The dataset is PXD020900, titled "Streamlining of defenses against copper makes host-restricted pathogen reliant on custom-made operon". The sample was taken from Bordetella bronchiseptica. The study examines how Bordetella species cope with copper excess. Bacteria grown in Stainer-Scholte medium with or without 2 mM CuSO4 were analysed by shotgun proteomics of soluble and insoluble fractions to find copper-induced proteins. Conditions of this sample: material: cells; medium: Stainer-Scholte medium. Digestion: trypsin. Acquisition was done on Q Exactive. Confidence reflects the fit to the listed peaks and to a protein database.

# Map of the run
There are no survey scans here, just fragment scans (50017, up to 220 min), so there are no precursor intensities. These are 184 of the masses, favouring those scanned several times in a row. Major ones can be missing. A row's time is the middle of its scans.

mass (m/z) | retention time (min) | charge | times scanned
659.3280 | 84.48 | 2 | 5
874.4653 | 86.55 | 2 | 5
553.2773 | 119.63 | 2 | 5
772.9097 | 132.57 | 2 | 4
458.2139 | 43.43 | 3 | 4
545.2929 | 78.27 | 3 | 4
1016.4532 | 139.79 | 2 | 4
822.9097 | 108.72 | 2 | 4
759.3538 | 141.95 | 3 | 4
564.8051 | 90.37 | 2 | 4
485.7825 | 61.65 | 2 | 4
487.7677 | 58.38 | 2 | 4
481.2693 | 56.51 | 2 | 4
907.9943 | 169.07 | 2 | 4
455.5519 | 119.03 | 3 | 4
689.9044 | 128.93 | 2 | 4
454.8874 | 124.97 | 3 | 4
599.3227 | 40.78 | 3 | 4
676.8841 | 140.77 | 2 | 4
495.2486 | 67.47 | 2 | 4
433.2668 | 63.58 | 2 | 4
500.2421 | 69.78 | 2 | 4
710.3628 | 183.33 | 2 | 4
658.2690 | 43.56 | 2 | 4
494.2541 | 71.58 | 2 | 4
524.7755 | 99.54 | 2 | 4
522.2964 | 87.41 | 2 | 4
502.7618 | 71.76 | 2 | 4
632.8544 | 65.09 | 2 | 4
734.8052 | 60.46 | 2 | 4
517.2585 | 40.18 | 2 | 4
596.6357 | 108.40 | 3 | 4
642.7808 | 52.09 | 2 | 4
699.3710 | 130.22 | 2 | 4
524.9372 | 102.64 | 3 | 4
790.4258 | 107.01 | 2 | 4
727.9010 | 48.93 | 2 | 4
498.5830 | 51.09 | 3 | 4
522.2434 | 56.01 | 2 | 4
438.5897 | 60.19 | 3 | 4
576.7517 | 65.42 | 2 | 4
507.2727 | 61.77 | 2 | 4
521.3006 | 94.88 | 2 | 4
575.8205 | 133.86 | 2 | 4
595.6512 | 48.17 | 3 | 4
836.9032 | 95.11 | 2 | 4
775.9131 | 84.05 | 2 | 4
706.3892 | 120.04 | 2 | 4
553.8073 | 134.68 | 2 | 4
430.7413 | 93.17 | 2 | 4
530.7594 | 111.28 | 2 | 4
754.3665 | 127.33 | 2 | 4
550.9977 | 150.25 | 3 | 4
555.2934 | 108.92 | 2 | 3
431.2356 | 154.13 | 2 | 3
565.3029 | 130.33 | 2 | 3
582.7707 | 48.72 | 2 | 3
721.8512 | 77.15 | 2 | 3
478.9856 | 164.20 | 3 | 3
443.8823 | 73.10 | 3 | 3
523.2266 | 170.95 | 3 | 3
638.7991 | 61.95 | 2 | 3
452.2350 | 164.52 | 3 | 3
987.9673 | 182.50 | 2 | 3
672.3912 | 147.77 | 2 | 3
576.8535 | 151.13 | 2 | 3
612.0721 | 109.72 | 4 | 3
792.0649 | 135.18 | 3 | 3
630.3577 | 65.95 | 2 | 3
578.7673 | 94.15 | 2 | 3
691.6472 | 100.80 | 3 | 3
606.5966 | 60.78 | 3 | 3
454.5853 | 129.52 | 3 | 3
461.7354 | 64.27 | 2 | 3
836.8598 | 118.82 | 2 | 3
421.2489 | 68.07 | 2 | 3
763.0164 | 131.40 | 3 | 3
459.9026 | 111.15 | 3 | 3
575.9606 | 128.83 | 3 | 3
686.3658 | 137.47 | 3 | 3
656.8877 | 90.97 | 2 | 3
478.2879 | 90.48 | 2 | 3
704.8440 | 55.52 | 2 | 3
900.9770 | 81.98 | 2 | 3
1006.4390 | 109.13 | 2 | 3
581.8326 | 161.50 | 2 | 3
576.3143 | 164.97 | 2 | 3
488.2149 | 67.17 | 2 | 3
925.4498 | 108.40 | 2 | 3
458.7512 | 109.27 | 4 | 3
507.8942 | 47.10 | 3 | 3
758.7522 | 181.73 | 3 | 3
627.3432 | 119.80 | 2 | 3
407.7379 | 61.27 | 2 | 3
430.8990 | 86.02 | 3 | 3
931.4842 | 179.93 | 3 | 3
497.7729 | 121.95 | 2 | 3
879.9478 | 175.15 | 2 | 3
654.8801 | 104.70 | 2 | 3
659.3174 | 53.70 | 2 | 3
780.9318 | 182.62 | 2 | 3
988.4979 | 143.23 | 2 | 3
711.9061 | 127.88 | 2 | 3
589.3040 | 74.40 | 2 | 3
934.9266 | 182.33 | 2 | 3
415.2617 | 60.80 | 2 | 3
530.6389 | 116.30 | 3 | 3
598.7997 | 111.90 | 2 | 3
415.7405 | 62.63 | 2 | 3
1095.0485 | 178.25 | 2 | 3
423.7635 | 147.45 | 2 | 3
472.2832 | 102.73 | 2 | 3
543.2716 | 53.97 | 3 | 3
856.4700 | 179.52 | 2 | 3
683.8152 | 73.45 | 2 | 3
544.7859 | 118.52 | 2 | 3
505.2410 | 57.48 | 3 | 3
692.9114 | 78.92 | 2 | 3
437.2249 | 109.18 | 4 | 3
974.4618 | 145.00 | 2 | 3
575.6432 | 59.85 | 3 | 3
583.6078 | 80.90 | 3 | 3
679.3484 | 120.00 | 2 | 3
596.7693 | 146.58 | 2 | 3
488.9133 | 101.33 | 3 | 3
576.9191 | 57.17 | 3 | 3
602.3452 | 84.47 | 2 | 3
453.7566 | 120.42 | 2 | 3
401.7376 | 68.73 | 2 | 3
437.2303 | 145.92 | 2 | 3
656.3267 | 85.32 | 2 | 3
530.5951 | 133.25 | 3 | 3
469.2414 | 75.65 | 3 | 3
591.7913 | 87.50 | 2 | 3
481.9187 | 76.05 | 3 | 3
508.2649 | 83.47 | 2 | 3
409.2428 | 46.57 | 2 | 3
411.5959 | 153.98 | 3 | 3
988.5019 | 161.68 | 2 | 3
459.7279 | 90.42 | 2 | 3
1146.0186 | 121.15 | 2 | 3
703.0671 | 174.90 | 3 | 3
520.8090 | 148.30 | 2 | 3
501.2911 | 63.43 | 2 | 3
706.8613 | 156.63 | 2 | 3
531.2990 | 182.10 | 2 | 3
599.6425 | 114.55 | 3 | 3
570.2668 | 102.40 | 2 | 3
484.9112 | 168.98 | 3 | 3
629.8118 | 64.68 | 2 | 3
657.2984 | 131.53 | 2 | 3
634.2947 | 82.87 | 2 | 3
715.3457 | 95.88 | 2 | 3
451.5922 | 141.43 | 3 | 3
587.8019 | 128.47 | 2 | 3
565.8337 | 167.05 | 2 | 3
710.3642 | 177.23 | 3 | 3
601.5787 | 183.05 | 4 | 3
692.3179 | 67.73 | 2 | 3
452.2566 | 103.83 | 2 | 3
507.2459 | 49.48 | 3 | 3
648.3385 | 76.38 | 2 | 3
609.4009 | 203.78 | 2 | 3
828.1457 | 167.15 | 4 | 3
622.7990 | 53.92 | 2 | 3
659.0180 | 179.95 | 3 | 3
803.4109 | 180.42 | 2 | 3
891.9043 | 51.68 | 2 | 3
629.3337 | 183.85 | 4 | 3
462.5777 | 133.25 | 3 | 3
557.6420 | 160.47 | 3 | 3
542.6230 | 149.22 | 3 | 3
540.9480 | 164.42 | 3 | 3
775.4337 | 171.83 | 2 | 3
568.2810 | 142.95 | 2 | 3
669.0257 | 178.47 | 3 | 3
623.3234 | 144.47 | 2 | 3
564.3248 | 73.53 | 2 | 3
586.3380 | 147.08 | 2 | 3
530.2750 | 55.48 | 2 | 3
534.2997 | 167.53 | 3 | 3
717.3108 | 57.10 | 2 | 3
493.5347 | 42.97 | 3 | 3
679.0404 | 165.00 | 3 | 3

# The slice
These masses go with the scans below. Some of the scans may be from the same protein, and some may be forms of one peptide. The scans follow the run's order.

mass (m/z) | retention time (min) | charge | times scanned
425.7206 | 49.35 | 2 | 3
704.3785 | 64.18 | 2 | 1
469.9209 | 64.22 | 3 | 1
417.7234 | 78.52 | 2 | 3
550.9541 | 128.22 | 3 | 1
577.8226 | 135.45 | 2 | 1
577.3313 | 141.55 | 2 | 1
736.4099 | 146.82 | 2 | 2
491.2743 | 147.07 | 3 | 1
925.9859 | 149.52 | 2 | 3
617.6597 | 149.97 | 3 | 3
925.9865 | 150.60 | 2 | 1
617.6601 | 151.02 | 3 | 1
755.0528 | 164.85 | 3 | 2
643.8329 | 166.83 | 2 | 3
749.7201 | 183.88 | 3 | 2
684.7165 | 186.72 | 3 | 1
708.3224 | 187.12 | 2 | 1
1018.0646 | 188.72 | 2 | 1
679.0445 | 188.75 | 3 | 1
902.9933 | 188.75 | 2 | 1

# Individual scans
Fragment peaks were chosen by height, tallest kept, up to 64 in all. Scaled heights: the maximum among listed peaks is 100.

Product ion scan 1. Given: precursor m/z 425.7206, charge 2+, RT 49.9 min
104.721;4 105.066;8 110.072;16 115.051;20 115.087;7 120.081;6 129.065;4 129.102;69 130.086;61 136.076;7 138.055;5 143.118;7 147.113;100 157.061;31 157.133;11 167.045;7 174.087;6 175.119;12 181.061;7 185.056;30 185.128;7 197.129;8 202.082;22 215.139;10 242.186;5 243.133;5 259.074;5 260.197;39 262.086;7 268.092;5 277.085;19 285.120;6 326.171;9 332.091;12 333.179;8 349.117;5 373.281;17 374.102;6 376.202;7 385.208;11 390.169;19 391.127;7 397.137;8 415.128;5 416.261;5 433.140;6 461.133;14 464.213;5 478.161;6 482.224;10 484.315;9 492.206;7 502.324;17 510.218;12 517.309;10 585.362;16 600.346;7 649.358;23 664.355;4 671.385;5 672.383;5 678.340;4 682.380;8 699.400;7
Plausible peptides:
  SNM[Oxidation]ELLK | 0.99
Source protein: 5-methyltetrahydropteroyltriglutamate--homocysteine methyltransferase (metE, Q7WKM7)
Labelled peaks:
- y1-H2O, 129.102
- y1-NH3, 130.086
- y1, 147.113
- a2, 174.087
- b2-NH3, 185.056
- b2, 202.082
- internal EL-CO, 215.139
- y2-H2O, 242.186
- internal EL, 243.133
- internal M[Oxidation]E-H2O, 259.074
- y2, 260.197
- internal NM[Oxidation], 262.086
- internal M[Oxidation]E, 277.085
- b3-CH4SO, 285.120
- b3-NH3, 332.091
- b3, 349.117
- y3, 373.281
- internal M[Oxidation]EL, 390.169
- internal NM[Oxidation]E, 391.127
- b4-NH3, 461.133
- b4, 478.161
- y4-H2O, 484.315
- y4, 502.324
- y5-CH4SO, 585.362
- y5, 649.358
- y6-CH4SO, 699.400

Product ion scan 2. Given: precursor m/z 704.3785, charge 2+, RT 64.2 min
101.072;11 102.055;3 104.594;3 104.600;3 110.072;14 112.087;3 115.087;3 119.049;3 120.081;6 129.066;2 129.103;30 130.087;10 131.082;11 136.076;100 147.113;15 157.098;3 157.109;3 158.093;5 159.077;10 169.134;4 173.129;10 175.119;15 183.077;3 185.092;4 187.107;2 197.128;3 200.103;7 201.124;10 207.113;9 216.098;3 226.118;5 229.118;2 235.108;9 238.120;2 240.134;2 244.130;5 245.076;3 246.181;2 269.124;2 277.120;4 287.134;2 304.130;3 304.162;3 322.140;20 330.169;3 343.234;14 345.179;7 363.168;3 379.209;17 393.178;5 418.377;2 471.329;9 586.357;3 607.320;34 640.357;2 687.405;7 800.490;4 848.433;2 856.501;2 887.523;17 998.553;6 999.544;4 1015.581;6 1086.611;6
Plausible peptides:
  SAYAQSLTDKPVK | 0.99
Source protein: 5-methyltetrahydropteroyltriglutamate--homocysteine methyltransferase (metE, Q7WKM7)
Labelled peaks:
- Q immonium, 101.072
- y1-H2O, 129.103
- y1-NH3, 130.087
- a2, 131.082
- Y immonium, 136.076
- y1, 147.113
- b2, 159.077
- internal PV-CO, 169.134
- internal SL-CO, 173.129
- internal PV, 197.128
- internal AQ, 200.103
- internal SL, 201.124
- internal AY-CO, 207.113
- internal QS, 216.098
- internal AY, 235.108
- internal DK, 244.130
- y2, 246.181
- internal AQS-H2O, 269.124
- internal AQS, 287.134
- b3-H2O, 304.130
- b3, 322.140
- internal LTD, 330.169
- y3, 343.234
- internal TDK, 345.179
- internal YAQ, 363.168
- b4, 393.178
- y4, 471.329
- y5, 586.357
- y6, 687.405
- y7, 800.490
- y8, 887.523
- y9-NH3, 998.553
- y9, 1015.581
- y10, 1086.611

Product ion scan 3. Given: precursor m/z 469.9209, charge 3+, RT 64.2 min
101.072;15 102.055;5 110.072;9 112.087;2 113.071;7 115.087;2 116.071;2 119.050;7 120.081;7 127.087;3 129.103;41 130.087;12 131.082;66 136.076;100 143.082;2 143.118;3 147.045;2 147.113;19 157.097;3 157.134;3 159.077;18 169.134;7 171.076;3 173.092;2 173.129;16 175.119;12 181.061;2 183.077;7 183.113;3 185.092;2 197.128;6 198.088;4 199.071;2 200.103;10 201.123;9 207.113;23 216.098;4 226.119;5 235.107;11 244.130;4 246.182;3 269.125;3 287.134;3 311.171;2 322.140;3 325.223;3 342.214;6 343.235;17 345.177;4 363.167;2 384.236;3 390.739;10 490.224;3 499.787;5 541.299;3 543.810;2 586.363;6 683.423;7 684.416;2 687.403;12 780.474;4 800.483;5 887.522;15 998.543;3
The same neutral mass as scan 2, at another charge and at about the same time. Recurring here: that scan's b2, b3, y1, y2, y3, y6, y7 and y8.
Plausible peptides:
  SAYAQSLTDKPVK | 0.99
Source protein: 5-methyltetrahydropteroyltriglutamate--homocysteine methyltransferase (metE, Q7WKM7)
Labelled peaks:
- Q immonium, 101.072
- y1-H2O, 129.103
- y1-NH3, 130.087
- a2, 131.082
- Y immonium, 136.076
- y1, 147.113
- b2, 159.077
- internal PV-CO, 169.134
- internal SL-CO, 173.129
- internal SL-H2O, 183.113
- internal PV, 197.128
- internal QS-H2O, 198.088
- internal AQ, 200.103
- internal SL, 201.123
- internal AY-CO, 207.113
- internal QS, 216.098
- internal AY, 235.107
- internal DK, 244.130
- y2, 246.182
- internal AQS-H2O, 269.125
- internal AQS, 287.134
- b3, 322.140
- y3-H2O, 325.223
- y3, 343.235
- internal TDK, 345.177
- internal YAQ, 363.167
- y10^2, 543.810
- y6, 687.403
- y7, 800.483
- y8, 887.522

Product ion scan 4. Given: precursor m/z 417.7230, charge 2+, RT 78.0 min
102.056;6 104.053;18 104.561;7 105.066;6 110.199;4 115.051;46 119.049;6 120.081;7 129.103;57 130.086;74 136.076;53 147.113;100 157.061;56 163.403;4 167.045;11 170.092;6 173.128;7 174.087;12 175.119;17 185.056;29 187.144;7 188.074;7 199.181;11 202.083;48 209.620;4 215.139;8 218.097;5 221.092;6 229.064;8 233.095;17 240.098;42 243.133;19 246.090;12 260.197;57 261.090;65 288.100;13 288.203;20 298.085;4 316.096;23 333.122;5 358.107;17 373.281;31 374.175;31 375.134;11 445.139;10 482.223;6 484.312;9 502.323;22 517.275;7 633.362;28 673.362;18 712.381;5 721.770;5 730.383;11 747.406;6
Compared with scan 1, the neutral mass is about 16.00 Da lighter. Shared peaks include that scan's b2, y1, y2, y3 and y4. Shifted by that mass: scan 1's b3 to 333.122, y5 to 633.362.
Plausible peptides:
  SNMELLK | 0.99
Source protein: 5-methyltetrahydropteroyltriglutamate--homocysteine methyltransferase (metE, Q7WKM7)
Labelled peaks:
- E immonium, 102.056
- M immonium, 104.053
- y1-H2O, 129.103
- y1-NH3, 130.086
- y1, 147.113
- a2, 174.087
- b2-NH3, 185.056
- b2, 202.083
- internal EL-CO, 215.139
- internal NM-CO, 218.097
- internal ME-CO, 233.095
- internal EL, 243.133
- internal NM, 246.090
- y2, 260.197
- internal ME, 261.090
- b3-NH3, 316.096
- b3, 333.122
- y3, 373.281
- internal MEL, 374.175
- internal NME, 375.134
- b4-NH3, 445.139
- y4-H2O, 484.312
- y4, 502.323
- y5, 633.362
- y6-NH3, 730.383
- y6, 747.406

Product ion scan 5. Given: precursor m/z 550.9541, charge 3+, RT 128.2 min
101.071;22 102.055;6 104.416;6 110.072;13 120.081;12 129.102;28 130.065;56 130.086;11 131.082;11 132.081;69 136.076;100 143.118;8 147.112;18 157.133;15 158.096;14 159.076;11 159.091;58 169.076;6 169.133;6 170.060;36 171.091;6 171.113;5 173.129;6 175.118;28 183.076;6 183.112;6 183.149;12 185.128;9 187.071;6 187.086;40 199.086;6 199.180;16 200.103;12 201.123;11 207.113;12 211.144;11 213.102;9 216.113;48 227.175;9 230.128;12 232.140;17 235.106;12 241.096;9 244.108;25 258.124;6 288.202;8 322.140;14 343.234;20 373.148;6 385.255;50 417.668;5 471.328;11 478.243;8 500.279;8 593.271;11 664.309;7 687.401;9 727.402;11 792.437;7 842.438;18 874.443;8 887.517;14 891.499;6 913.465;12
Against scan 2, the neutral mass is about 243.10 Da heavier. Recurring here: that scan's y1, y3, y4, y6 and y8.
Plausible peptides:
  GWSAYAQSLTDKPVK | 0.85
Source protein: 5-methyltetrahydropteroyltriglutamate--homocysteine methyltransferase (metE, Q7WKM7)
Labelled peaks:
- Q immonium, 101.071
- y1-H2O, 129.102
- y1-NH3, 130.086
- Y immonium, 136.076
- y1, 147.112
- W immonium, 159.091
- a2, 216.113
- b2, 244.108
- internal SAY, 322.140
- y3, 343.234
- y4, 471.328
- y6, 687.401
- y8, 887.517

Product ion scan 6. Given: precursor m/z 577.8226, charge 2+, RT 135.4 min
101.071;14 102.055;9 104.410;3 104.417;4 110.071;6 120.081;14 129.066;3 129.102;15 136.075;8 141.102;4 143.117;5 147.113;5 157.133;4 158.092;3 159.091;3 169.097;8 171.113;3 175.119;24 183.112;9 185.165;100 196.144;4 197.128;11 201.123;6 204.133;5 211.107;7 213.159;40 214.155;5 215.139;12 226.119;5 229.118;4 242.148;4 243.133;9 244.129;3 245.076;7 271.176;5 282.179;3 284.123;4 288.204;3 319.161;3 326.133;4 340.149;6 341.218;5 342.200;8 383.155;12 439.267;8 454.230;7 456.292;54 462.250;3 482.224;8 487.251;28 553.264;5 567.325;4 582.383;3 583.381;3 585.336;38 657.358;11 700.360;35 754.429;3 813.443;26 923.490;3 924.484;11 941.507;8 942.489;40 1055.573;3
Plausible peptides:
  VIQ[Deamidated]IDEPAIR | 0.99
Source protein: 5-methyltetrahydropteroyltriglutamate--homocysteine methyltransferase (metE, Q7WKM7)
Labelled peaks:
- E immonium, 102.055
- internal PA-CO, 141.102
- y1-NH3, 158.092
- internal PA, 169.097
- y1, 175.119
- a2, 185.165
- internal ID-CO, 201.123
- b2, 213.159
- internal IQ[Deamidated]-CO, 215.139
- internal ID, 229.118
- internal IQ[Deamidated], 243.133
- internal DE, 245.076
- y2-NH3, 271.176
- internal PAI, 282.179
- y2, 288.204
- b3, 342.200
- y4-NH3, 439.267
- y4, 456.292
- y5-H2O, 567.325
- y5, 585.336
- y6, 700.360
- y7, 813.443
- y8-H2O, 924.484
- y8, 942.489
- y9, 1055.573

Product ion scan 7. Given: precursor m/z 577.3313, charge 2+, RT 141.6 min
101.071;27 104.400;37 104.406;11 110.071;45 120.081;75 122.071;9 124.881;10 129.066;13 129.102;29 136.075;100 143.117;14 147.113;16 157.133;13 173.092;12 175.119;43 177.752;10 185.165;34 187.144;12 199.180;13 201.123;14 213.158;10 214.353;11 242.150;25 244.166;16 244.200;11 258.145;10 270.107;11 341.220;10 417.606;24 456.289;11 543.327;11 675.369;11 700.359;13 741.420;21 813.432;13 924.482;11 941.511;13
Relative to scan 6, the neutral mass is about 0.98 Da lighter. Recurring here: scan 6's b2, y1, y4, y6 and y7. Moved by the same mass: that scan's b3 to 341.220, y8 to 941.511.
Plausible peptides:
  VIQIDEPAIR | 0.99
Source protein: 5-methyltetrahydropteroyltriglutamate--homocysteine methyltransferase (metE, Q7WKM7)
Labelled peaks:
- Q immonium, 101.071
- y1, 175.119
- a2, 185.165
- b2, 213.158
- b3, 341.220
- y4, 456.289
- y6, 700.359
- y7, 813.432
- y8-NH3, 924.482
- y8, 941.511

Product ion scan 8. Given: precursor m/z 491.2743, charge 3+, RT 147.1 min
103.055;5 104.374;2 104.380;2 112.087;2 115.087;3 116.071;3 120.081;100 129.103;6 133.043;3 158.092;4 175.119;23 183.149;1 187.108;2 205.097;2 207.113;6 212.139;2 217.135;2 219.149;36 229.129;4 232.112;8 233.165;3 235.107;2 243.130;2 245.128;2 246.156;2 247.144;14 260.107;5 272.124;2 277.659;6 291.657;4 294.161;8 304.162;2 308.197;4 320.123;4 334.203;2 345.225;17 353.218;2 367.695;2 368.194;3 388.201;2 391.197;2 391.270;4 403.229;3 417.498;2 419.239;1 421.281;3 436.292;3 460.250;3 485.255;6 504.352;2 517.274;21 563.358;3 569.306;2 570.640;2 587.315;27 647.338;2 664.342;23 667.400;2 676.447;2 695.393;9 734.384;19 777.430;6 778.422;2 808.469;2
Plausible peptides:
  C[Carbamidomethyl]VKPPIIFGDVAR | 0.99
Source protein: 5-methyltetrahydropteroyltriglutamate--homocysteine methyltransferase (metE, Q7WKM7)
Labelled peaks:
- R-NH3 immonium, 112.087
- F immonium, 120.081
- a1, 133.043
- y1-NH3, 158.092
- y1, 175.119
- internal FG, 205.097
- y2-NH3, 229.129
- a2, 232.112
- b4^2, 243.130
- y2, 246.156
- b2, 260.107
- internal GDV, 272.124
- b5^2, 291.657
- internal PPI, 308.197
- internal FGD, 320.123
- y3, 345.225
- b3, 388.201
- internal PPII, 421.281
- internal KPPI, 436.292
- y4, 460.250
- b4, 485.255
- y5, 517.274
- y6, 664.342
- a6, 667.400
- b6, 695.393
- y7, 777.430
- b7, 808.469

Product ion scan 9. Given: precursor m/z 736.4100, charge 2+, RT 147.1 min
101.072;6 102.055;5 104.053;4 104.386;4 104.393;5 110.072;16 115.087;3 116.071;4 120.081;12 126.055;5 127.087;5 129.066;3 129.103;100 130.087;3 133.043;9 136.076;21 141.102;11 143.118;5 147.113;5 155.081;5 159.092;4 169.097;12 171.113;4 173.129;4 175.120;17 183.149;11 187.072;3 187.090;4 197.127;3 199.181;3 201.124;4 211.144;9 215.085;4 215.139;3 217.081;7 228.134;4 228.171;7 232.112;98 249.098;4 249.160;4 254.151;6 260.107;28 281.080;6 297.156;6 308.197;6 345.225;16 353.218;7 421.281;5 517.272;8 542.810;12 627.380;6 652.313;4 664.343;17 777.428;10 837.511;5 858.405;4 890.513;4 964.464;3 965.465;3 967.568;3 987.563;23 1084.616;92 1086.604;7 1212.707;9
The same neutral mass as scan 8, in a different charge state and at about the same time. The peaks in common include that scan's b2, y1, y3, y5, y6 and y7.
Plausible peptides:
  C[Carbamidomethyl]VKPPIIFGDVAR | 0.99
Source protein: 5-methyltetrahydropteroyltriglutamate--homocysteine methyltransferase (metE, Q7WKM7)
Labelled peaks:
- F immonium, 120.081
- a1, 133.043
- internal VA-CO, 143.118
- internal VA, 171.113
- y1, 175.120
- internal PI-CO, 183.149
- internal PI, 211.144
- internal VK, 228.171
- a2, 232.112
- b2, 260.107
- internal PPI, 308.197
- y3, 345.225
- internal PPII, 421.281
- y5, 517.272
- y10^2, 542.810
- y6, 664.343
- y7, 777.428
- y8, 890.513
- y9, 987.563
- y10, 1084.616
- y11, 1212.707

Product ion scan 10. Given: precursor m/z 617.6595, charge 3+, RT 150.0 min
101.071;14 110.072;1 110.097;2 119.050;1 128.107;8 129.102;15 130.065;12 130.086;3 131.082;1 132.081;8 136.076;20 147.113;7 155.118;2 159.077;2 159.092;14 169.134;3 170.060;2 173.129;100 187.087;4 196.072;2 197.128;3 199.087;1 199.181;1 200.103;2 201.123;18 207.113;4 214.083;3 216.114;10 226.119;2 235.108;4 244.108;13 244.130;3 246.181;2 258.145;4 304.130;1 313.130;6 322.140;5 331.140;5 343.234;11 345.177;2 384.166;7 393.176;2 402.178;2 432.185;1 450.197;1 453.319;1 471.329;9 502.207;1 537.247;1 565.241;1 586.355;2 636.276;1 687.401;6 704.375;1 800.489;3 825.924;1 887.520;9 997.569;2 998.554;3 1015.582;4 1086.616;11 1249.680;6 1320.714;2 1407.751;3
Compared with scan 5, the neutral mass is about 200.12 Da heavier. Shared peaks include that scan's y1, y3, y4, y6 and y8.
Plausible peptides:
  TVGWSAYAQSLTDKPVK | 0.99
Source protein: 5-methyltetrahydropteroyltriglutamate--homocysteine methyltransferase (metE, Q7WKM7)
Labelled peaks:
- Q immonium, 101.071
- y1-H2O, 129.102
- y1-NH3, 130.086
- internal SA-CO, 131.082
- Y immonium, 136.076
- y1, 147.113
- internal SA, 159.077
- W immonium, 159.092
- internal PV-CO, 169.134
- a2, 173.129
- internal PV, 197.128
- internal AQ, 200.103
- b2, 201.123
- internal AY-CO, 207.113
- internal GW-CO, 216.114
- internal AY, 235.108
- internal GW, 244.108
- internal DK, 244.130
- y2, 246.181
- b3, 258.145
- internal SAY-H2O, 304.130
- internal GWS-H2O, 313.130
- internal SAY, 322.140
- internal GWS, 331.140
- y3, 343.234
- internal TDK, 345.177
- internal SAYA, 393.176
- internal GWSA, 402.178
- internal YAQS, 450.197
- y4-H2O, 453.319
- y4, 471.329
- y5, 586.355
- y6, 687.401
- y13^2, 704.375
- y7, 800.489
- y15^2, 825.924
- y8, 887.520
- y9-H2O, 997.569
- y9-NH3, 998.554
- y9, 1015.582
- y10, 1086.616
- y11, 1249.680
- y12, 1320.714
- y13, 1407.751

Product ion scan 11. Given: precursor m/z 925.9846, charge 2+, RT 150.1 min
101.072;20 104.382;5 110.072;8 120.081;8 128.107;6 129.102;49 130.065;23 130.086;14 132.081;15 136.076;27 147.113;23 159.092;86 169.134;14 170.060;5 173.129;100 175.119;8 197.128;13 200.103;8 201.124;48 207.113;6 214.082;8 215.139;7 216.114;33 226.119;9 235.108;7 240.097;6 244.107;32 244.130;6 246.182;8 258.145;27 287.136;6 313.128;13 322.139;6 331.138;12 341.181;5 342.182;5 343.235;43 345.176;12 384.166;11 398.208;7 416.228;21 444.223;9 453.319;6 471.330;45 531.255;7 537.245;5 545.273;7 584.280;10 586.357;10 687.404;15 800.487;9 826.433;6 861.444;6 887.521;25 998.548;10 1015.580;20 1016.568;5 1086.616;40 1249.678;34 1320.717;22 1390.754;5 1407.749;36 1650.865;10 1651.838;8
Same neutral mass as scan 10, at another charge and at about the same time. Recurring here: that scan's y6, y7, y8, y9, y10, y11, y12 and y13.
Plausible peptides:
  TVGWSAYAQSLTDKPVK | 0.99
Source protein: 5-methyltetrahydropteroyltriglutamate--homocysteine methyltransferase (metE, Q7WKM7)
Labelled peaks:
- Q immonium, 101.072
- y1-H2O, 129.102
- y1-NH3, 130.086
- Y immonium, 136.076
- y1, 147.113
- W immonium, 159.092
- internal PV-CO, 169.134
- a2, 173.129
- internal PV, 197.128
- internal AQ, 200.103
- b2, 201.124
- internal AY-CO, 207.113
- internal LT, 215.139
- internal GW-CO, 216.114
- internal AY, 235.108
- internal GW, 244.107
- internal DK, 244.130
- y2, 246.182
- b3, 258.145
- internal AQS, 287.136
- internal GWS-H2O, 313.128
- internal SAY, 322.139
- internal GWS, 331.138
- internal DKP, 341.181
- y3, 343.235
- internal TDK, 345.176
- a4, 416.228
- b4, 444.223
- y4-H2O, 453.319
- y4, 471.330
- b5, 531.255
- b6-H2O, 584.280
- y5, 586.357
- y6, 687.404
- y7, 800.487
- y8, 887.521
- y9-NH3, 998.548
- y9, 1015.580
- y10, 1086.616
- y11, 1249.678
- y12, 1320.717
- y13, 1407.749

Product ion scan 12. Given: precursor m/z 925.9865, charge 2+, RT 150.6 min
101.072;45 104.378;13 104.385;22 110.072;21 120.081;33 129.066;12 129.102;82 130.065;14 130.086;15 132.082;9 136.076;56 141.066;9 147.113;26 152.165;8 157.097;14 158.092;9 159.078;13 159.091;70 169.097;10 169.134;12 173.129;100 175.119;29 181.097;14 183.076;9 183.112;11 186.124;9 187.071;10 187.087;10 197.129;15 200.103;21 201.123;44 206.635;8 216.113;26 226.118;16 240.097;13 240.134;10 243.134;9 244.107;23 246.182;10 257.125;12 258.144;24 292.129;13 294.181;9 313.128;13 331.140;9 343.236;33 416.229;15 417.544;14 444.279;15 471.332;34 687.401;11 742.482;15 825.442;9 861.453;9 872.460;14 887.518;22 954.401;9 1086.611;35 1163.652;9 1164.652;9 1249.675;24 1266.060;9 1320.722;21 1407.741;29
Same neutral mass as scan 10, at another charge. Recurring here: scan 10's y3, y4, y6, y8, y10, y11, y12 and y13.
Plausible peptides:
  TVGWSAYAQSLTDKPVK | 0.99
Source protein: 5-methyltetrahydropteroyltriglutamate--homocysteine methyltransferase (metE, Q7WKM7)
Labelled peaks:
- Q immonium, 101.072
- y1-H2O, 129.102
- y1-NH3, 130.086
- Y immonium, 136.076
- y1, 147.113
- internal VG, 157.097
- W immonium, 159.091
- internal PV-CO, 169.134
- a2, 173.129
- b2-H2O, 183.112
- internal PV, 197.129
- internal AQ, 200.103
- b2, 201.123
- internal GW-CO, 216.113
- b3-H2O, 240.134
- internal GW, 244.107
- y2, 246.182
- b3, 258.144
- internal GWS-H2O, 313.128
- internal GWS, 331.140
- y3, 343.236
- y4, 471.332
- y6, 687.401
- y8, 887.518
- y10, 1086.611
- y11, 1249.675
- y12, 1320.722
- y13, 1407.741

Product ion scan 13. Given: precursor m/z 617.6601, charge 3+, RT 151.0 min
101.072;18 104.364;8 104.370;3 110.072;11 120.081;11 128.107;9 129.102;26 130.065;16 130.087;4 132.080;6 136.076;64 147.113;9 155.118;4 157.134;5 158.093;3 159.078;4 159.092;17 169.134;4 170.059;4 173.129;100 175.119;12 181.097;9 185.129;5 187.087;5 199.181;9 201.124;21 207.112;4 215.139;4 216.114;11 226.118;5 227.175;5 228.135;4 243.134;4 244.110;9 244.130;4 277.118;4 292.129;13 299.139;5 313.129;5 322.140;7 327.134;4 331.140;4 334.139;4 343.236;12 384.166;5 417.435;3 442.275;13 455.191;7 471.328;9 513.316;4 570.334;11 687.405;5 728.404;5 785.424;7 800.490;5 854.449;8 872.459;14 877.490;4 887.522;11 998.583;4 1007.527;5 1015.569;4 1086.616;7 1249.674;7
The same neutral mass as scan 12, at another charge and at about the same time. The peaks in common include scan 12's b2, y1, y3, y4, y6, y8, y10 and y11.
Plausible peptides:
  TVGWSAYAQSLTDKPVK | 0.99
Source protein: 5-methyltetrahydropteroyltriglutamate--homocysteine methyltransferase (metE, Q7WKM7)
Labelled peaks:
- Q immonium, 101.072
- y1-H2O, 129.102
- y1-NH3, 130.087
- Y immonium, 136.076
- y1, 147.113
- internal SA, 159.078
- W immonium, 159.092
- a2, 173.129
- b2, 201.124
- internal LT, 215.139
- internal GW-CO, 216.114
- internal GW, 244.110
- internal DK, 244.130
- internal GWS-H2O, 313.129
- internal SAY, 322.140
- internal GWS, 331.140
- y3, 343.236
- y4, 471.328
- y6, 687.405
- y7, 800.490
- y8, 887.522
- y10, 1086.616
- y11, 1249.674

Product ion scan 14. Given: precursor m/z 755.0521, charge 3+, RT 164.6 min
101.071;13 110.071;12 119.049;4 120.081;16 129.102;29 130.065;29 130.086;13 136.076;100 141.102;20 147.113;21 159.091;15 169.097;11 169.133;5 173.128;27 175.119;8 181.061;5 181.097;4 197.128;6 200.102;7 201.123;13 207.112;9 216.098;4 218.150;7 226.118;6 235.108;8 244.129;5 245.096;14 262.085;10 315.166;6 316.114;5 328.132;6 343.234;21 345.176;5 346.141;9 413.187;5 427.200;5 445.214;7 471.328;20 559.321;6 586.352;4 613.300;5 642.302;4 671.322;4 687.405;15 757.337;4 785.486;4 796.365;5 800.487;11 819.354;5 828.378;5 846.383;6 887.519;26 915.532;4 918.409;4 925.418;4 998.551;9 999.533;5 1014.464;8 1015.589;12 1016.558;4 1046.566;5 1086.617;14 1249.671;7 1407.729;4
Relative to scan 13, this peptide measures about 412.18 Da heavier. Shared peaks include scan 13's y1, y3, y4, y6, y7, y8, y10 and y11. Moved by the same mass: scan 13's b2 to 613.300 (b6 here).
Plausible peptides:
  PAPM[Oxidation]TVGWSAYAQSLTDKPVK | 0.99
Source protein: 5-methyltetrahydropteroyltriglutamate--homocysteine methyltransferase (metE, Q7WKM7)
Labelled peaks:
- Q immonium, 101.071
- y1-H2O, 129.102
- y1-NH3, 130.086
- Y immonium, 136.076
- a2, 141.102
- y1, 147.113
- W immonium, 159.091
- b2, 169.097
- internal PV-CO, 169.133
- internal TV-CO, 173.128
- internal PV, 197.128
- internal AQ, 200.102
- internal TV, 201.123
- internal AY-CO, 207.112
- internal QS, 216.098
- internal AY, 235.108
- internal DK, 244.129
- internal PM[Oxidation], 245.096
- internal PM[Oxidation]T-H2O, 328.132
- y3, 343.234
- internal TDK, 345.176
- internal PM[Oxidation]T, 346.141
- b4, 413.187
- internal PM[Oxidation]TV, 445.214
- y4, 471.328
- y5, 586.352
- b6, 613.300
- y6, 687.405
- y7, 800.487
- y8, 887.519
- b9-H2O, 925.418
- y9-NH3, 998.551
- b10, 1014.464
- y9, 1015.589
- y10, 1086.617
- y11, 1249.671
- y13, 1407.729

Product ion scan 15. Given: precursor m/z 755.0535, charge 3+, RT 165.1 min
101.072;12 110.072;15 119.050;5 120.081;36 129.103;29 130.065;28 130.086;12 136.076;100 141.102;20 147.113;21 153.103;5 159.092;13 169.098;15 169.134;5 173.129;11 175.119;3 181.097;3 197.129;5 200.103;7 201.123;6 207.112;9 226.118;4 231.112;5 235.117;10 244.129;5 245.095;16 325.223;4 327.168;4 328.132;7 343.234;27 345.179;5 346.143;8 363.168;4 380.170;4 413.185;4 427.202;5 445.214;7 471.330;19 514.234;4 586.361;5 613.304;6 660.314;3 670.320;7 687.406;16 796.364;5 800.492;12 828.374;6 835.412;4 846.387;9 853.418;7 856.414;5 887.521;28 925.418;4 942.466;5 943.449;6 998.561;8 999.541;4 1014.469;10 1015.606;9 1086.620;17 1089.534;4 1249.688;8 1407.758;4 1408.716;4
Same precursor as scan 14. Recurring here: that scan's y4, y5, y6, y7, y8, y10, y11 and y13.
Plausible peptides:
  PAPM[Oxidation]TVGWSAYAQSLTDKPVK | 0.99
Source protein: 5-methyltetrahydropteroyltriglutamate--homocysteine methyltransferase (metE, Q7WKM7)
Labelled peaks:
- Q immonium, 101.072
- y1-H2O, 129.103
- y1-NH3, 130.086
- Y immonium, 136.076
- a2, 141.102
- y1, 147.113
- W immonium, 159.092
- b2, 169.098
- internal PV-CO, 169.134
- internal TV-CO, 173.129
- internal PV, 197.129
- internal AQ, 200.103
- internal TV, 201.123
- internal DK, 244.129
- internal PM[Oxidation], 245.095
- y3-H2O, 325.223
- internal TDK-H2O, 327.168
- internal PM[Oxidation]T-H2O, 328.132
- y3, 343.234
- internal TDK, 345.179
- internal PM[Oxidation]T, 346.143
- internal YAQ, 363.168
- b4, 413.185
- internal PM[Oxidation]TV, 445.214
- y4, 471.330
- b5, 514.234
- y5, 586.361
- b6, 613.304
- b7, 670.320
- y6, 687.406
- y7, 800.492
- b8, 856.414
- y8, 887.521
- b9-H2O, 925.418
- b9, 943.449
- y9-NH3, 998.561
- b10, 1014.469
- y10, 1086.620
- y11, 1249.688
- y13, 1407.758

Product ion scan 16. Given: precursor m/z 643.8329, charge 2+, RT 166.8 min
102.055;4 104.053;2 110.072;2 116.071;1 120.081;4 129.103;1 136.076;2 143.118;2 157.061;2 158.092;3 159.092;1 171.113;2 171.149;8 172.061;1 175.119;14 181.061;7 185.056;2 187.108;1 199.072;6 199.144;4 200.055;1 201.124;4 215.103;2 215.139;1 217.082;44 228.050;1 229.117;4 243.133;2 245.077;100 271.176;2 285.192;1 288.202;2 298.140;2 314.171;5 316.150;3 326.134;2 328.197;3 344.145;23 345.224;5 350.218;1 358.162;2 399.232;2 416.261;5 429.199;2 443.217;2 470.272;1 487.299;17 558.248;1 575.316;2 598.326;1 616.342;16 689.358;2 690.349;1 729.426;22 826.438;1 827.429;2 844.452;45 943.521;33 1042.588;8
Plausible peptides:
  DEVVDLEAAGIR | 0.99
Source protein: 5-methyltetrahydropteroyltriglutamate--homocysteine methyltransferase (metE, Q7WKM7)
Labelled peaks:
- E immonium, 102.055
- internal GI-CO, 143.118
- y1-NH3, 158.092
- internal GI, 171.113
- internal VV-CO, 171.149
- y1, 175.119
- internal VD-CO, 187.108
- internal VV, 199.144
- internal EV-CO, 201.124
- internal VD, 215.103
- internal LE-CO, 215.139
- a2, 217.082
- internal EV, 229.117
- internal LE, 243.133
- b2, 245.077
- y2-NH3, 271.176
- y2, 288.202
- internal VVD, 314.171
- a3, 316.150
- b3-H2O, 326.134
- y3-NH3, 328.197
- b3, 344.145
- y3, 345.224
- internal DLE, 358.162
- y4-NH3, 399.232
- y4, 416.261
- internal DLEA, 429.199
- b4, 443.217
- y5-NH3, 470.272
- y5, 487.299
- y6-H2O, 598.326
- y6, 616.342
- y7, 729.426
- y8-H2O, 826.438
- y8-NH3, 827.429
- y8, 844.452
- y9, 943.521
- y10, 1042.588

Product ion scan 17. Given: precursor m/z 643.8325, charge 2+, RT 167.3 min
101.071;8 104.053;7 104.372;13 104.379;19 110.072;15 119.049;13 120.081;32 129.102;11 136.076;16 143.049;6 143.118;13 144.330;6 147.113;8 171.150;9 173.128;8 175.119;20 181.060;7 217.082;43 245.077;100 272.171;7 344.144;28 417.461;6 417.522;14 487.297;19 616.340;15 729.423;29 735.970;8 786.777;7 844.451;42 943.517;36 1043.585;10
The same precursor as scan 16. Recurring here: scan 16's b2, b3, y1, y5, y6, y7, y8 and y9.
Plausible peptides:
  DEVVDLEAAGIR | 0.99
Source protein: 5-methyltetrahydropteroyltriglutamate--homocysteine methyltransferase (metE, Q7WKM7)
Labelled peaks:
- y1, 175.119
- a2, 217.082
- b2, 245.077
- b3, 344.144
- y5, 487.297
- y6, 616.340
- y7, 729.423
- y8, 844.451
- y9, 943.517

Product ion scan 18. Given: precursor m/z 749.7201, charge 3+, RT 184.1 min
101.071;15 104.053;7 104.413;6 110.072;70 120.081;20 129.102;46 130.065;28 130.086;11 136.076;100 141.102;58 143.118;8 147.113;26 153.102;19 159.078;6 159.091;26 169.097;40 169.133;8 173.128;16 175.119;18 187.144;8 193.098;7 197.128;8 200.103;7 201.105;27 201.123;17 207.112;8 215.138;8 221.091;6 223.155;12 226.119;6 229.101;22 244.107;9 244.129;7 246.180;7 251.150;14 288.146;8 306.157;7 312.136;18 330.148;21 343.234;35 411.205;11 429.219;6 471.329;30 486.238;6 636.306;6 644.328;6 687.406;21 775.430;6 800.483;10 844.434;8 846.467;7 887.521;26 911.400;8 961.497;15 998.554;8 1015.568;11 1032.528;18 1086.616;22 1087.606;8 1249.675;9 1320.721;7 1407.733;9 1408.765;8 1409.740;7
Against scan 14, the neutral mass is about 16.00 Da lighter. Shared peaks include that scan's y4, y6, y7, y8, y9, y10, y11 and y13.
Plausible peptides:
  PAPMTVGWSAYAQSLTDKPVK | 0.99
Source protein: 5-methyltetrahydropteroyltriglutamate--homocysteine methyltransferase (metE, Q7WKM7)
Labelled peaks:
- Q immonium, 101.071
- M immonium, 104.053
- y1-H2O, 129.102
- y1-NH3, 130.086
- Y immonium, 136.076
- a2, 141.102
- y1, 147.113
- internal SA, 159.078
- W immonium, 159.091
- b2, 169.097
- internal PV-CO, 169.133
- internal TV-CO, 173.128
- internal LT-CO, 187.144
- internal PV, 197.128
- internal AQ, 200.103
- internal PM-CO, 201.105
- internal TV, 201.123
- internal LT, 215.138
- internal PM, 229.101
- internal GW, 244.107
- internal DK, 244.129
- y2, 246.180
- internal PMT-H2O, 312.136
- internal PMT, 330.148
- y3, 343.234
- internal PMTV, 429.219
- y4, 471.329
- internal PMTVG, 486.238
- y6, 687.406
- y7, 800.483
- y8, 887.521
- y9-NH3, 998.554
- y9, 1015.568
- y10, 1086.616
- y11, 1249.675
- y12, 1320.721
- y13, 1407.733

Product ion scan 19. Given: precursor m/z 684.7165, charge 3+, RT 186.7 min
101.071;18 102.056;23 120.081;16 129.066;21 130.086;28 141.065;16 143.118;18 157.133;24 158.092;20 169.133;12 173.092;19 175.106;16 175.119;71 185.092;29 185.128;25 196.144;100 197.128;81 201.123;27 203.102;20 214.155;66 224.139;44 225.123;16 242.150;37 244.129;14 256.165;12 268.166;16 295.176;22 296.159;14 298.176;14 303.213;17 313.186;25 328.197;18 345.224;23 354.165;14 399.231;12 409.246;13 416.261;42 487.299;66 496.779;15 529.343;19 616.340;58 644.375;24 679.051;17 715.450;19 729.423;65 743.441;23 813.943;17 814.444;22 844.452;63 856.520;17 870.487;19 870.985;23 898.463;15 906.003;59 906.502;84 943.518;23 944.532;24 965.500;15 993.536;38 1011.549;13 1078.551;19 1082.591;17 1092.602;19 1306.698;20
Compared with scan 16, the neutral mass is about 765.48 Da heavier. Recurring here: that scan's y1, y3, y4, y5, y6, y7, y8 and y9.
Plausible peptides:
  QLALALRDEVVDLEAAGIR | 0.99
Source protein: 5-methyltetrahydropteroyltriglutamate--homocysteine methyltransferase (metE, Q7WKM7)
Labelled peaks:
- a1, 101.071
- E immonium, 102.056
- internal AG, 129.066
- internal LA-CO, 157.133
- y1-NH3, 158.092
- y1, 175.119
- internal LA, 185.128
- a2, 214.155
- b2-H2O, 224.139
- b2-NH3, 225.123
- b2, 242.150
- internal ALA, 256.165
- b3-H2O, 295.176
- b3-NH3, 296.159
- b3, 313.186
- y3-NH3, 328.197
- y3, 345.224
- y4-NH3, 399.231
- b4-NH3, 409.246
- y4, 416.261
- y5, 487.299
- b9-H2O^2, 496.779
- y6, 616.340
- y7, 729.423
- y15^2, 813.943
- y15^2 isotope, 814.444
- y8, 844.452
- y16^2, 870.487
- y16^2 isotope, 870.985
- y17^2, 906.003
- y17^2 isotope, 906.502
- y9, 943.518
- b9-NH3, 993.536
- b10-NH3, 1092.602
- b12-NH3, 1306.698

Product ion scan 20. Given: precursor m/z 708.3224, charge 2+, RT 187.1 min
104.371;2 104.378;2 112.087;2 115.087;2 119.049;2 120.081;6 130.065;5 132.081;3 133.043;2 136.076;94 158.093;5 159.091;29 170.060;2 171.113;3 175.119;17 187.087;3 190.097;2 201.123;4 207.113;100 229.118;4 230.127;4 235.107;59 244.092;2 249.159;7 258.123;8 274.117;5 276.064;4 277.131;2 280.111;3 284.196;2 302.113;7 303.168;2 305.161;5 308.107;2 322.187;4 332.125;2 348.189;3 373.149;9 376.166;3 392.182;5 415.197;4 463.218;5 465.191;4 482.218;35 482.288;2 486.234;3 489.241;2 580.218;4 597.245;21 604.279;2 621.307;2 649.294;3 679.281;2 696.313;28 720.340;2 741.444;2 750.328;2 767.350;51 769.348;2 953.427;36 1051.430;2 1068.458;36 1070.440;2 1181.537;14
Plausible peptides:
  AYLDWAVDC[Carbamidomethyl]FR | 0.99
Source protein: 5-methyltetrahydropteroyltriglutamate--homocysteine methyltransferase (metE, Q7WKM7)
Labelled peaks:
- R-NH3 immonium, 112.087
- F immonium, 120.081
- C(cam) immonium, 133.043
- Y immonium, 136.076
- y1-NH3, 158.093
- W immonium, 159.091
- internal AV, 171.113
- y1, 175.119
- internal LD-CO, 201.123
- a2, 207.113
- internal LD, 229.118
- internal WA-CO, 230.127
- b2, 235.107
- internal WA, 258.123
- internal DW-CO, 274.117
- internal DC[Carbamidomethyl], 276.064
- internal C[Carbamidomethyl]F-CO, 280.111
- internal DW, 302.113
- y2-NH3, 305.161
- internal C[Carbamidomethyl]F, 308.107
- y2, 322.187
- b3, 348.189
- internal DWA, 373.149
- internal YLD, 392.182
- internal LDW, 415.197
- b4, 463.218
- y3-NH3, 465.191
- y3, 482.218
- internal LDWA, 486.234
- y4-NH3, 580.218
- y4, 597.245
- a5, 621.307
- b5, 649.294
- y5-NH3, 679.281
- y5, 696.313
- b6, 720.340
- y6-NH3, 750.328
- y6, 767.350
- y7, 953.427
- y8-NH3, 1051.430
- y8, 1068.458
- y9, 1181.537

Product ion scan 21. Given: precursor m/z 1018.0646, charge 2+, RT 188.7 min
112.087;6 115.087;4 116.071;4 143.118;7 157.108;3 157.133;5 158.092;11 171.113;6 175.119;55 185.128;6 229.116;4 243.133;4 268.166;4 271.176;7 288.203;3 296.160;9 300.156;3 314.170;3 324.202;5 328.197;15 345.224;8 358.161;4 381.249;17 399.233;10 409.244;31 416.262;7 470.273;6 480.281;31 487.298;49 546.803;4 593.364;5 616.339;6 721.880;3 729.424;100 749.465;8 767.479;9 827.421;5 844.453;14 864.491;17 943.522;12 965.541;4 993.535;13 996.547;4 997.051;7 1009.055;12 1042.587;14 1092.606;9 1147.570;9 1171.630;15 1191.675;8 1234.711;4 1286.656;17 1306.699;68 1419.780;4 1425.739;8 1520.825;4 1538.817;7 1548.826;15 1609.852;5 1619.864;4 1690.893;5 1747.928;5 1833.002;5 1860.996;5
Compared with scan 19, the neutral mass is about 17.01 Da lighter. The peaks in common include scan 19's y1, y3, y4, y5, y6, y7, y8 and y9.
Plausible peptides:
  [Gln->pyro-Glu]-QLALALRDEVVDLEAAGIR | 0.99
Source protein: 5-methyltetrahydropteroyltriglutamate--homocysteine methyltransferase (metE, Q7WKM7)
Labelled peaks:
- R-NH3 immonium, 112.087
- internal GI-CO, 143.118
- y1-H2O, 157.108
- internal LA-CO, 157.133
- y1-NH3, 158.092
- internal GI, 171.113
- y1, 175.119
- internal LA, 185.128
- internal EV, 229.116
- internal LE, 243.133
- a3, 268.166
- y2-NH3, 271.176
- y2, 288.203
- b3, 296.160
- internal VVD, 314.170
- y3-NH3, 328.197
- y3, 345.224
- internal DLE, 358.161
- a4, 381.249
- y4-NH3, 399.233
- b4, 409.244
- y4, 416.262
- y5-NH3, 470.273
- b5, 480.281
- y5, 487.298
- b10^2, 546.803
- b6, 593.364
- y6, 616.339
- y13^2, 721.880
- y7, 729.424
- b7, 749.465
- y8-NH3, 827.421
- y8, 844.453
- b8, 864.491
- y9, 943.522
- a9, 965.541
- b9, 993.535
- precursor-H2O^2, 1009.055
- y10, 1042.587
- b10, 1092.606
- y11, 1171.630
- b11, 1191.675
- y12, 1286.656
- b12, 1306.699
- b13, 1419.780
- y13-NH3, 1425.739
- a14, 1520.825
- y14-NH3, 1538.817
- b14, 1548.826
- y15-NH3, 1609.852
- b15, 1619.864
- b16, 1690.893
- b17, 1747.928
- a18, 1833.002
- b18, 1860.996

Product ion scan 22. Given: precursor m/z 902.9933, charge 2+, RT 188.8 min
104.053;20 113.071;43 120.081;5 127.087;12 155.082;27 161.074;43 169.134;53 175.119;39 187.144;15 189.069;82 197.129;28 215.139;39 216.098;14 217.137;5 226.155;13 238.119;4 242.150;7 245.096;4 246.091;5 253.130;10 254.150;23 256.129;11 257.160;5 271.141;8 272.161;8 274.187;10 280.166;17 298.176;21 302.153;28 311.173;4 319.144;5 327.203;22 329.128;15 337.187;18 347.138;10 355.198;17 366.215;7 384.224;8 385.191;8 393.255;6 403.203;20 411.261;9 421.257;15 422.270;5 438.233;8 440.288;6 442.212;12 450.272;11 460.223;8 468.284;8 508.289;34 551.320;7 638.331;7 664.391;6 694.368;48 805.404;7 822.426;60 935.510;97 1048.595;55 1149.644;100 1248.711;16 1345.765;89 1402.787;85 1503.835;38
Plausible peptides:
  GMLTGPVTILQWSFVR | 0.99
Source protein: 5-methyltetrahydropteroyltriglutamate--homocysteine methyltransferase (metE, Q7WKM7)
Labelled peaks:
- M immonium, 104.053
- F immonium, 120.081
- internal GP-CO, 127.087
- internal GP, 155.082
- a2, 161.074
- internal PV-CO, 169.134
- y1, 175.119
- internal LT-CO, 187.144
- b2, 189.069
- internal PV, 197.129
- internal LT, 215.139
- internal TGP-H2O, 238.119
- internal LQ, 242.150
- internal GPV, 254.150
- internal TGP, 256.129
- y2-NH3, 257.160
- internal LTG, 272.161
- y2, 274.187
- internal PVT-H2O, 280.166
- internal PVT, 298.176
- b3, 302.153
- internal TGPV, 355.198
- b4-H2O, 385.191
- b4, 403.203
- internal PVTI, 411.261
- y3, 421.257
- b5-H2O, 442.212
- b5, 460.223
- y4, 508.289
- b7-H2O, 638.331
- y5, 694.368
- y6-NH3, 805.404
- y6, 822.426
- y7, 935.510
- y8, 1048.595
- y9, 1149.644
- y10, 1248.711
- y11, 1345.765
- y12, 1402.787
- y13, 1503.835

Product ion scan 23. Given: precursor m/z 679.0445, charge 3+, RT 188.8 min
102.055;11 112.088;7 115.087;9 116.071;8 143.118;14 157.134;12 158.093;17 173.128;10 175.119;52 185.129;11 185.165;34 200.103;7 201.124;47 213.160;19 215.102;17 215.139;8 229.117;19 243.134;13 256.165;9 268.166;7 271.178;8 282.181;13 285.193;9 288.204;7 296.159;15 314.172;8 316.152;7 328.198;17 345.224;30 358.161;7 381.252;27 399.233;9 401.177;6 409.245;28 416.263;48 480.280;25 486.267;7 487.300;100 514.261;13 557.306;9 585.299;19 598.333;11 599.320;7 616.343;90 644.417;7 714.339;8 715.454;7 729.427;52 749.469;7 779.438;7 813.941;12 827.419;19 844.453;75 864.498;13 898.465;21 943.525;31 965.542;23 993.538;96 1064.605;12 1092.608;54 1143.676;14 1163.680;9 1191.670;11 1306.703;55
Same neutral mass as scan 21, in a different charge state and at about the same time. The peaks in common include that scan's y2, y3, y4, y5, y6, y7, y8 and y9.
Plausible peptides:
  [Gln->pyro-Glu]-QLALALRDEVVDLEAAGIR | 0.99
Source protein: 5-methyltetrahydropteroyltriglutamate--homocysteine methyltransferase (metE, Q7WKM7)
Labelled peaks:
- E immonium, 102.055
- R-NH3 immonium, 112.088
- internal LA-CO, 157.134
- y1-NH3, 158.093
- y1, 175.119
- internal LA, 185.129
- internal AAG, 200.103
- internal EV-CO, 201.124
- internal VD, 215.102
- internal LE-CO, 215.139
- internal EV, 229.117
- internal LE, 243.134
- internal ALA, 256.165
- a3, 268.166
- y2-NH3, 271.178
- y2, 288.204
- b3, 296.159
- internal VVD, 314.172
- y3-NH3, 328.198
- y3, 345.224
- internal DLE, 358.161
- a4, 381.252
- y4-NH3, 399.233
- internal RDE, 401.177
- b4, 409.245
- y4, 416.263
- b5, 480.280
- y5, 487.300
- internal LRDE, 514.261
- y6-H2O, 598.333
- y6-NH3, 599.320
- y6, 616.343
- y7, 729.427
- b7, 749.469
- y15^2, 813.941
- y8-NH3, 827.419
- y8, 844.453
- b8, 864.498
- y9, 943.525
- a9, 965.542
- b9, 993.538
- a10, 1064.605
- b10, 1092.608
- a11, 1163.680
- b11, 1191.670
- b12, 1306.703

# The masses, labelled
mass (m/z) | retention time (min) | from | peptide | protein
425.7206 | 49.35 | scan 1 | SNM[Oxidation]ELLK | metE
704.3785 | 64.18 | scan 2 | SAYAQSLTDKPVK | metE
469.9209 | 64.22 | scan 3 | SAYAQSLTDKPVK | metE
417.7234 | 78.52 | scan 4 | SNMELLK | metE
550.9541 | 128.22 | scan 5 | GWSAYAQSLTDKPVK | metE
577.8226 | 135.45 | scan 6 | VIQ[Deamidated]IDEPAIR | metE
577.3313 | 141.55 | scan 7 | VIQIDEPAIR | metE
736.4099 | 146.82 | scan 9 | C[Carbamidomethyl]VKPPIIFGDVAR | metE
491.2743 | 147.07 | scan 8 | C[Carbamidomethyl]VKPPIIFGDVAR | metE
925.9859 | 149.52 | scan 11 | TVGWSAYAQSLTDKPVK | metE
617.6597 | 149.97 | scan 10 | TVGWSAYAQSLTDKPVK | metE
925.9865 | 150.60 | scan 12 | TVGWSAYAQSLTDKPVK | metE
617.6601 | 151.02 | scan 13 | TVGWSAYAQSLTDKPVK | metE
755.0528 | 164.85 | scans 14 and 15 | PAPM[Oxidation]TVGWSAYAQSLTDKPVK | metE
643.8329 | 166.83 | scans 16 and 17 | DEVVDLEAAGIR | metE
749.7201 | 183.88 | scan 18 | PAPMTVGWSAYAQSLTDKPVK | metE
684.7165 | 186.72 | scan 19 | QLALALRDEVVDLEAAGIR | metE
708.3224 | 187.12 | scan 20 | AYLDWAVDC[Carbamidomethyl]FR | metE
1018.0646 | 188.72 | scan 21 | [Gln->pyro-Glu]-QLALALRDEVVDLEAAGIR | metE
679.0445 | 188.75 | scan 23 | [Gln->pyro-Glu]-QLALALRDEVVDLEAAGIR | metE
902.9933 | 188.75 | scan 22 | GMLTGPVTILQWSFVR | metE

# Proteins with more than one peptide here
- Scans 1, 2, 3, 4, 5, 6, 7, 8, 9, 10, 11, 12, 13, 14, 15, 16, 17, 18, 19, 20, 21, 22 and 23: 11 peptides of 5-methyltetrahydropteroyltriglutamate--homocysteine methyltransferase (metE, Q7WKM7). These scans cover residues 527-576, 587-615, 627-637 and 680-686 of its 764 residues.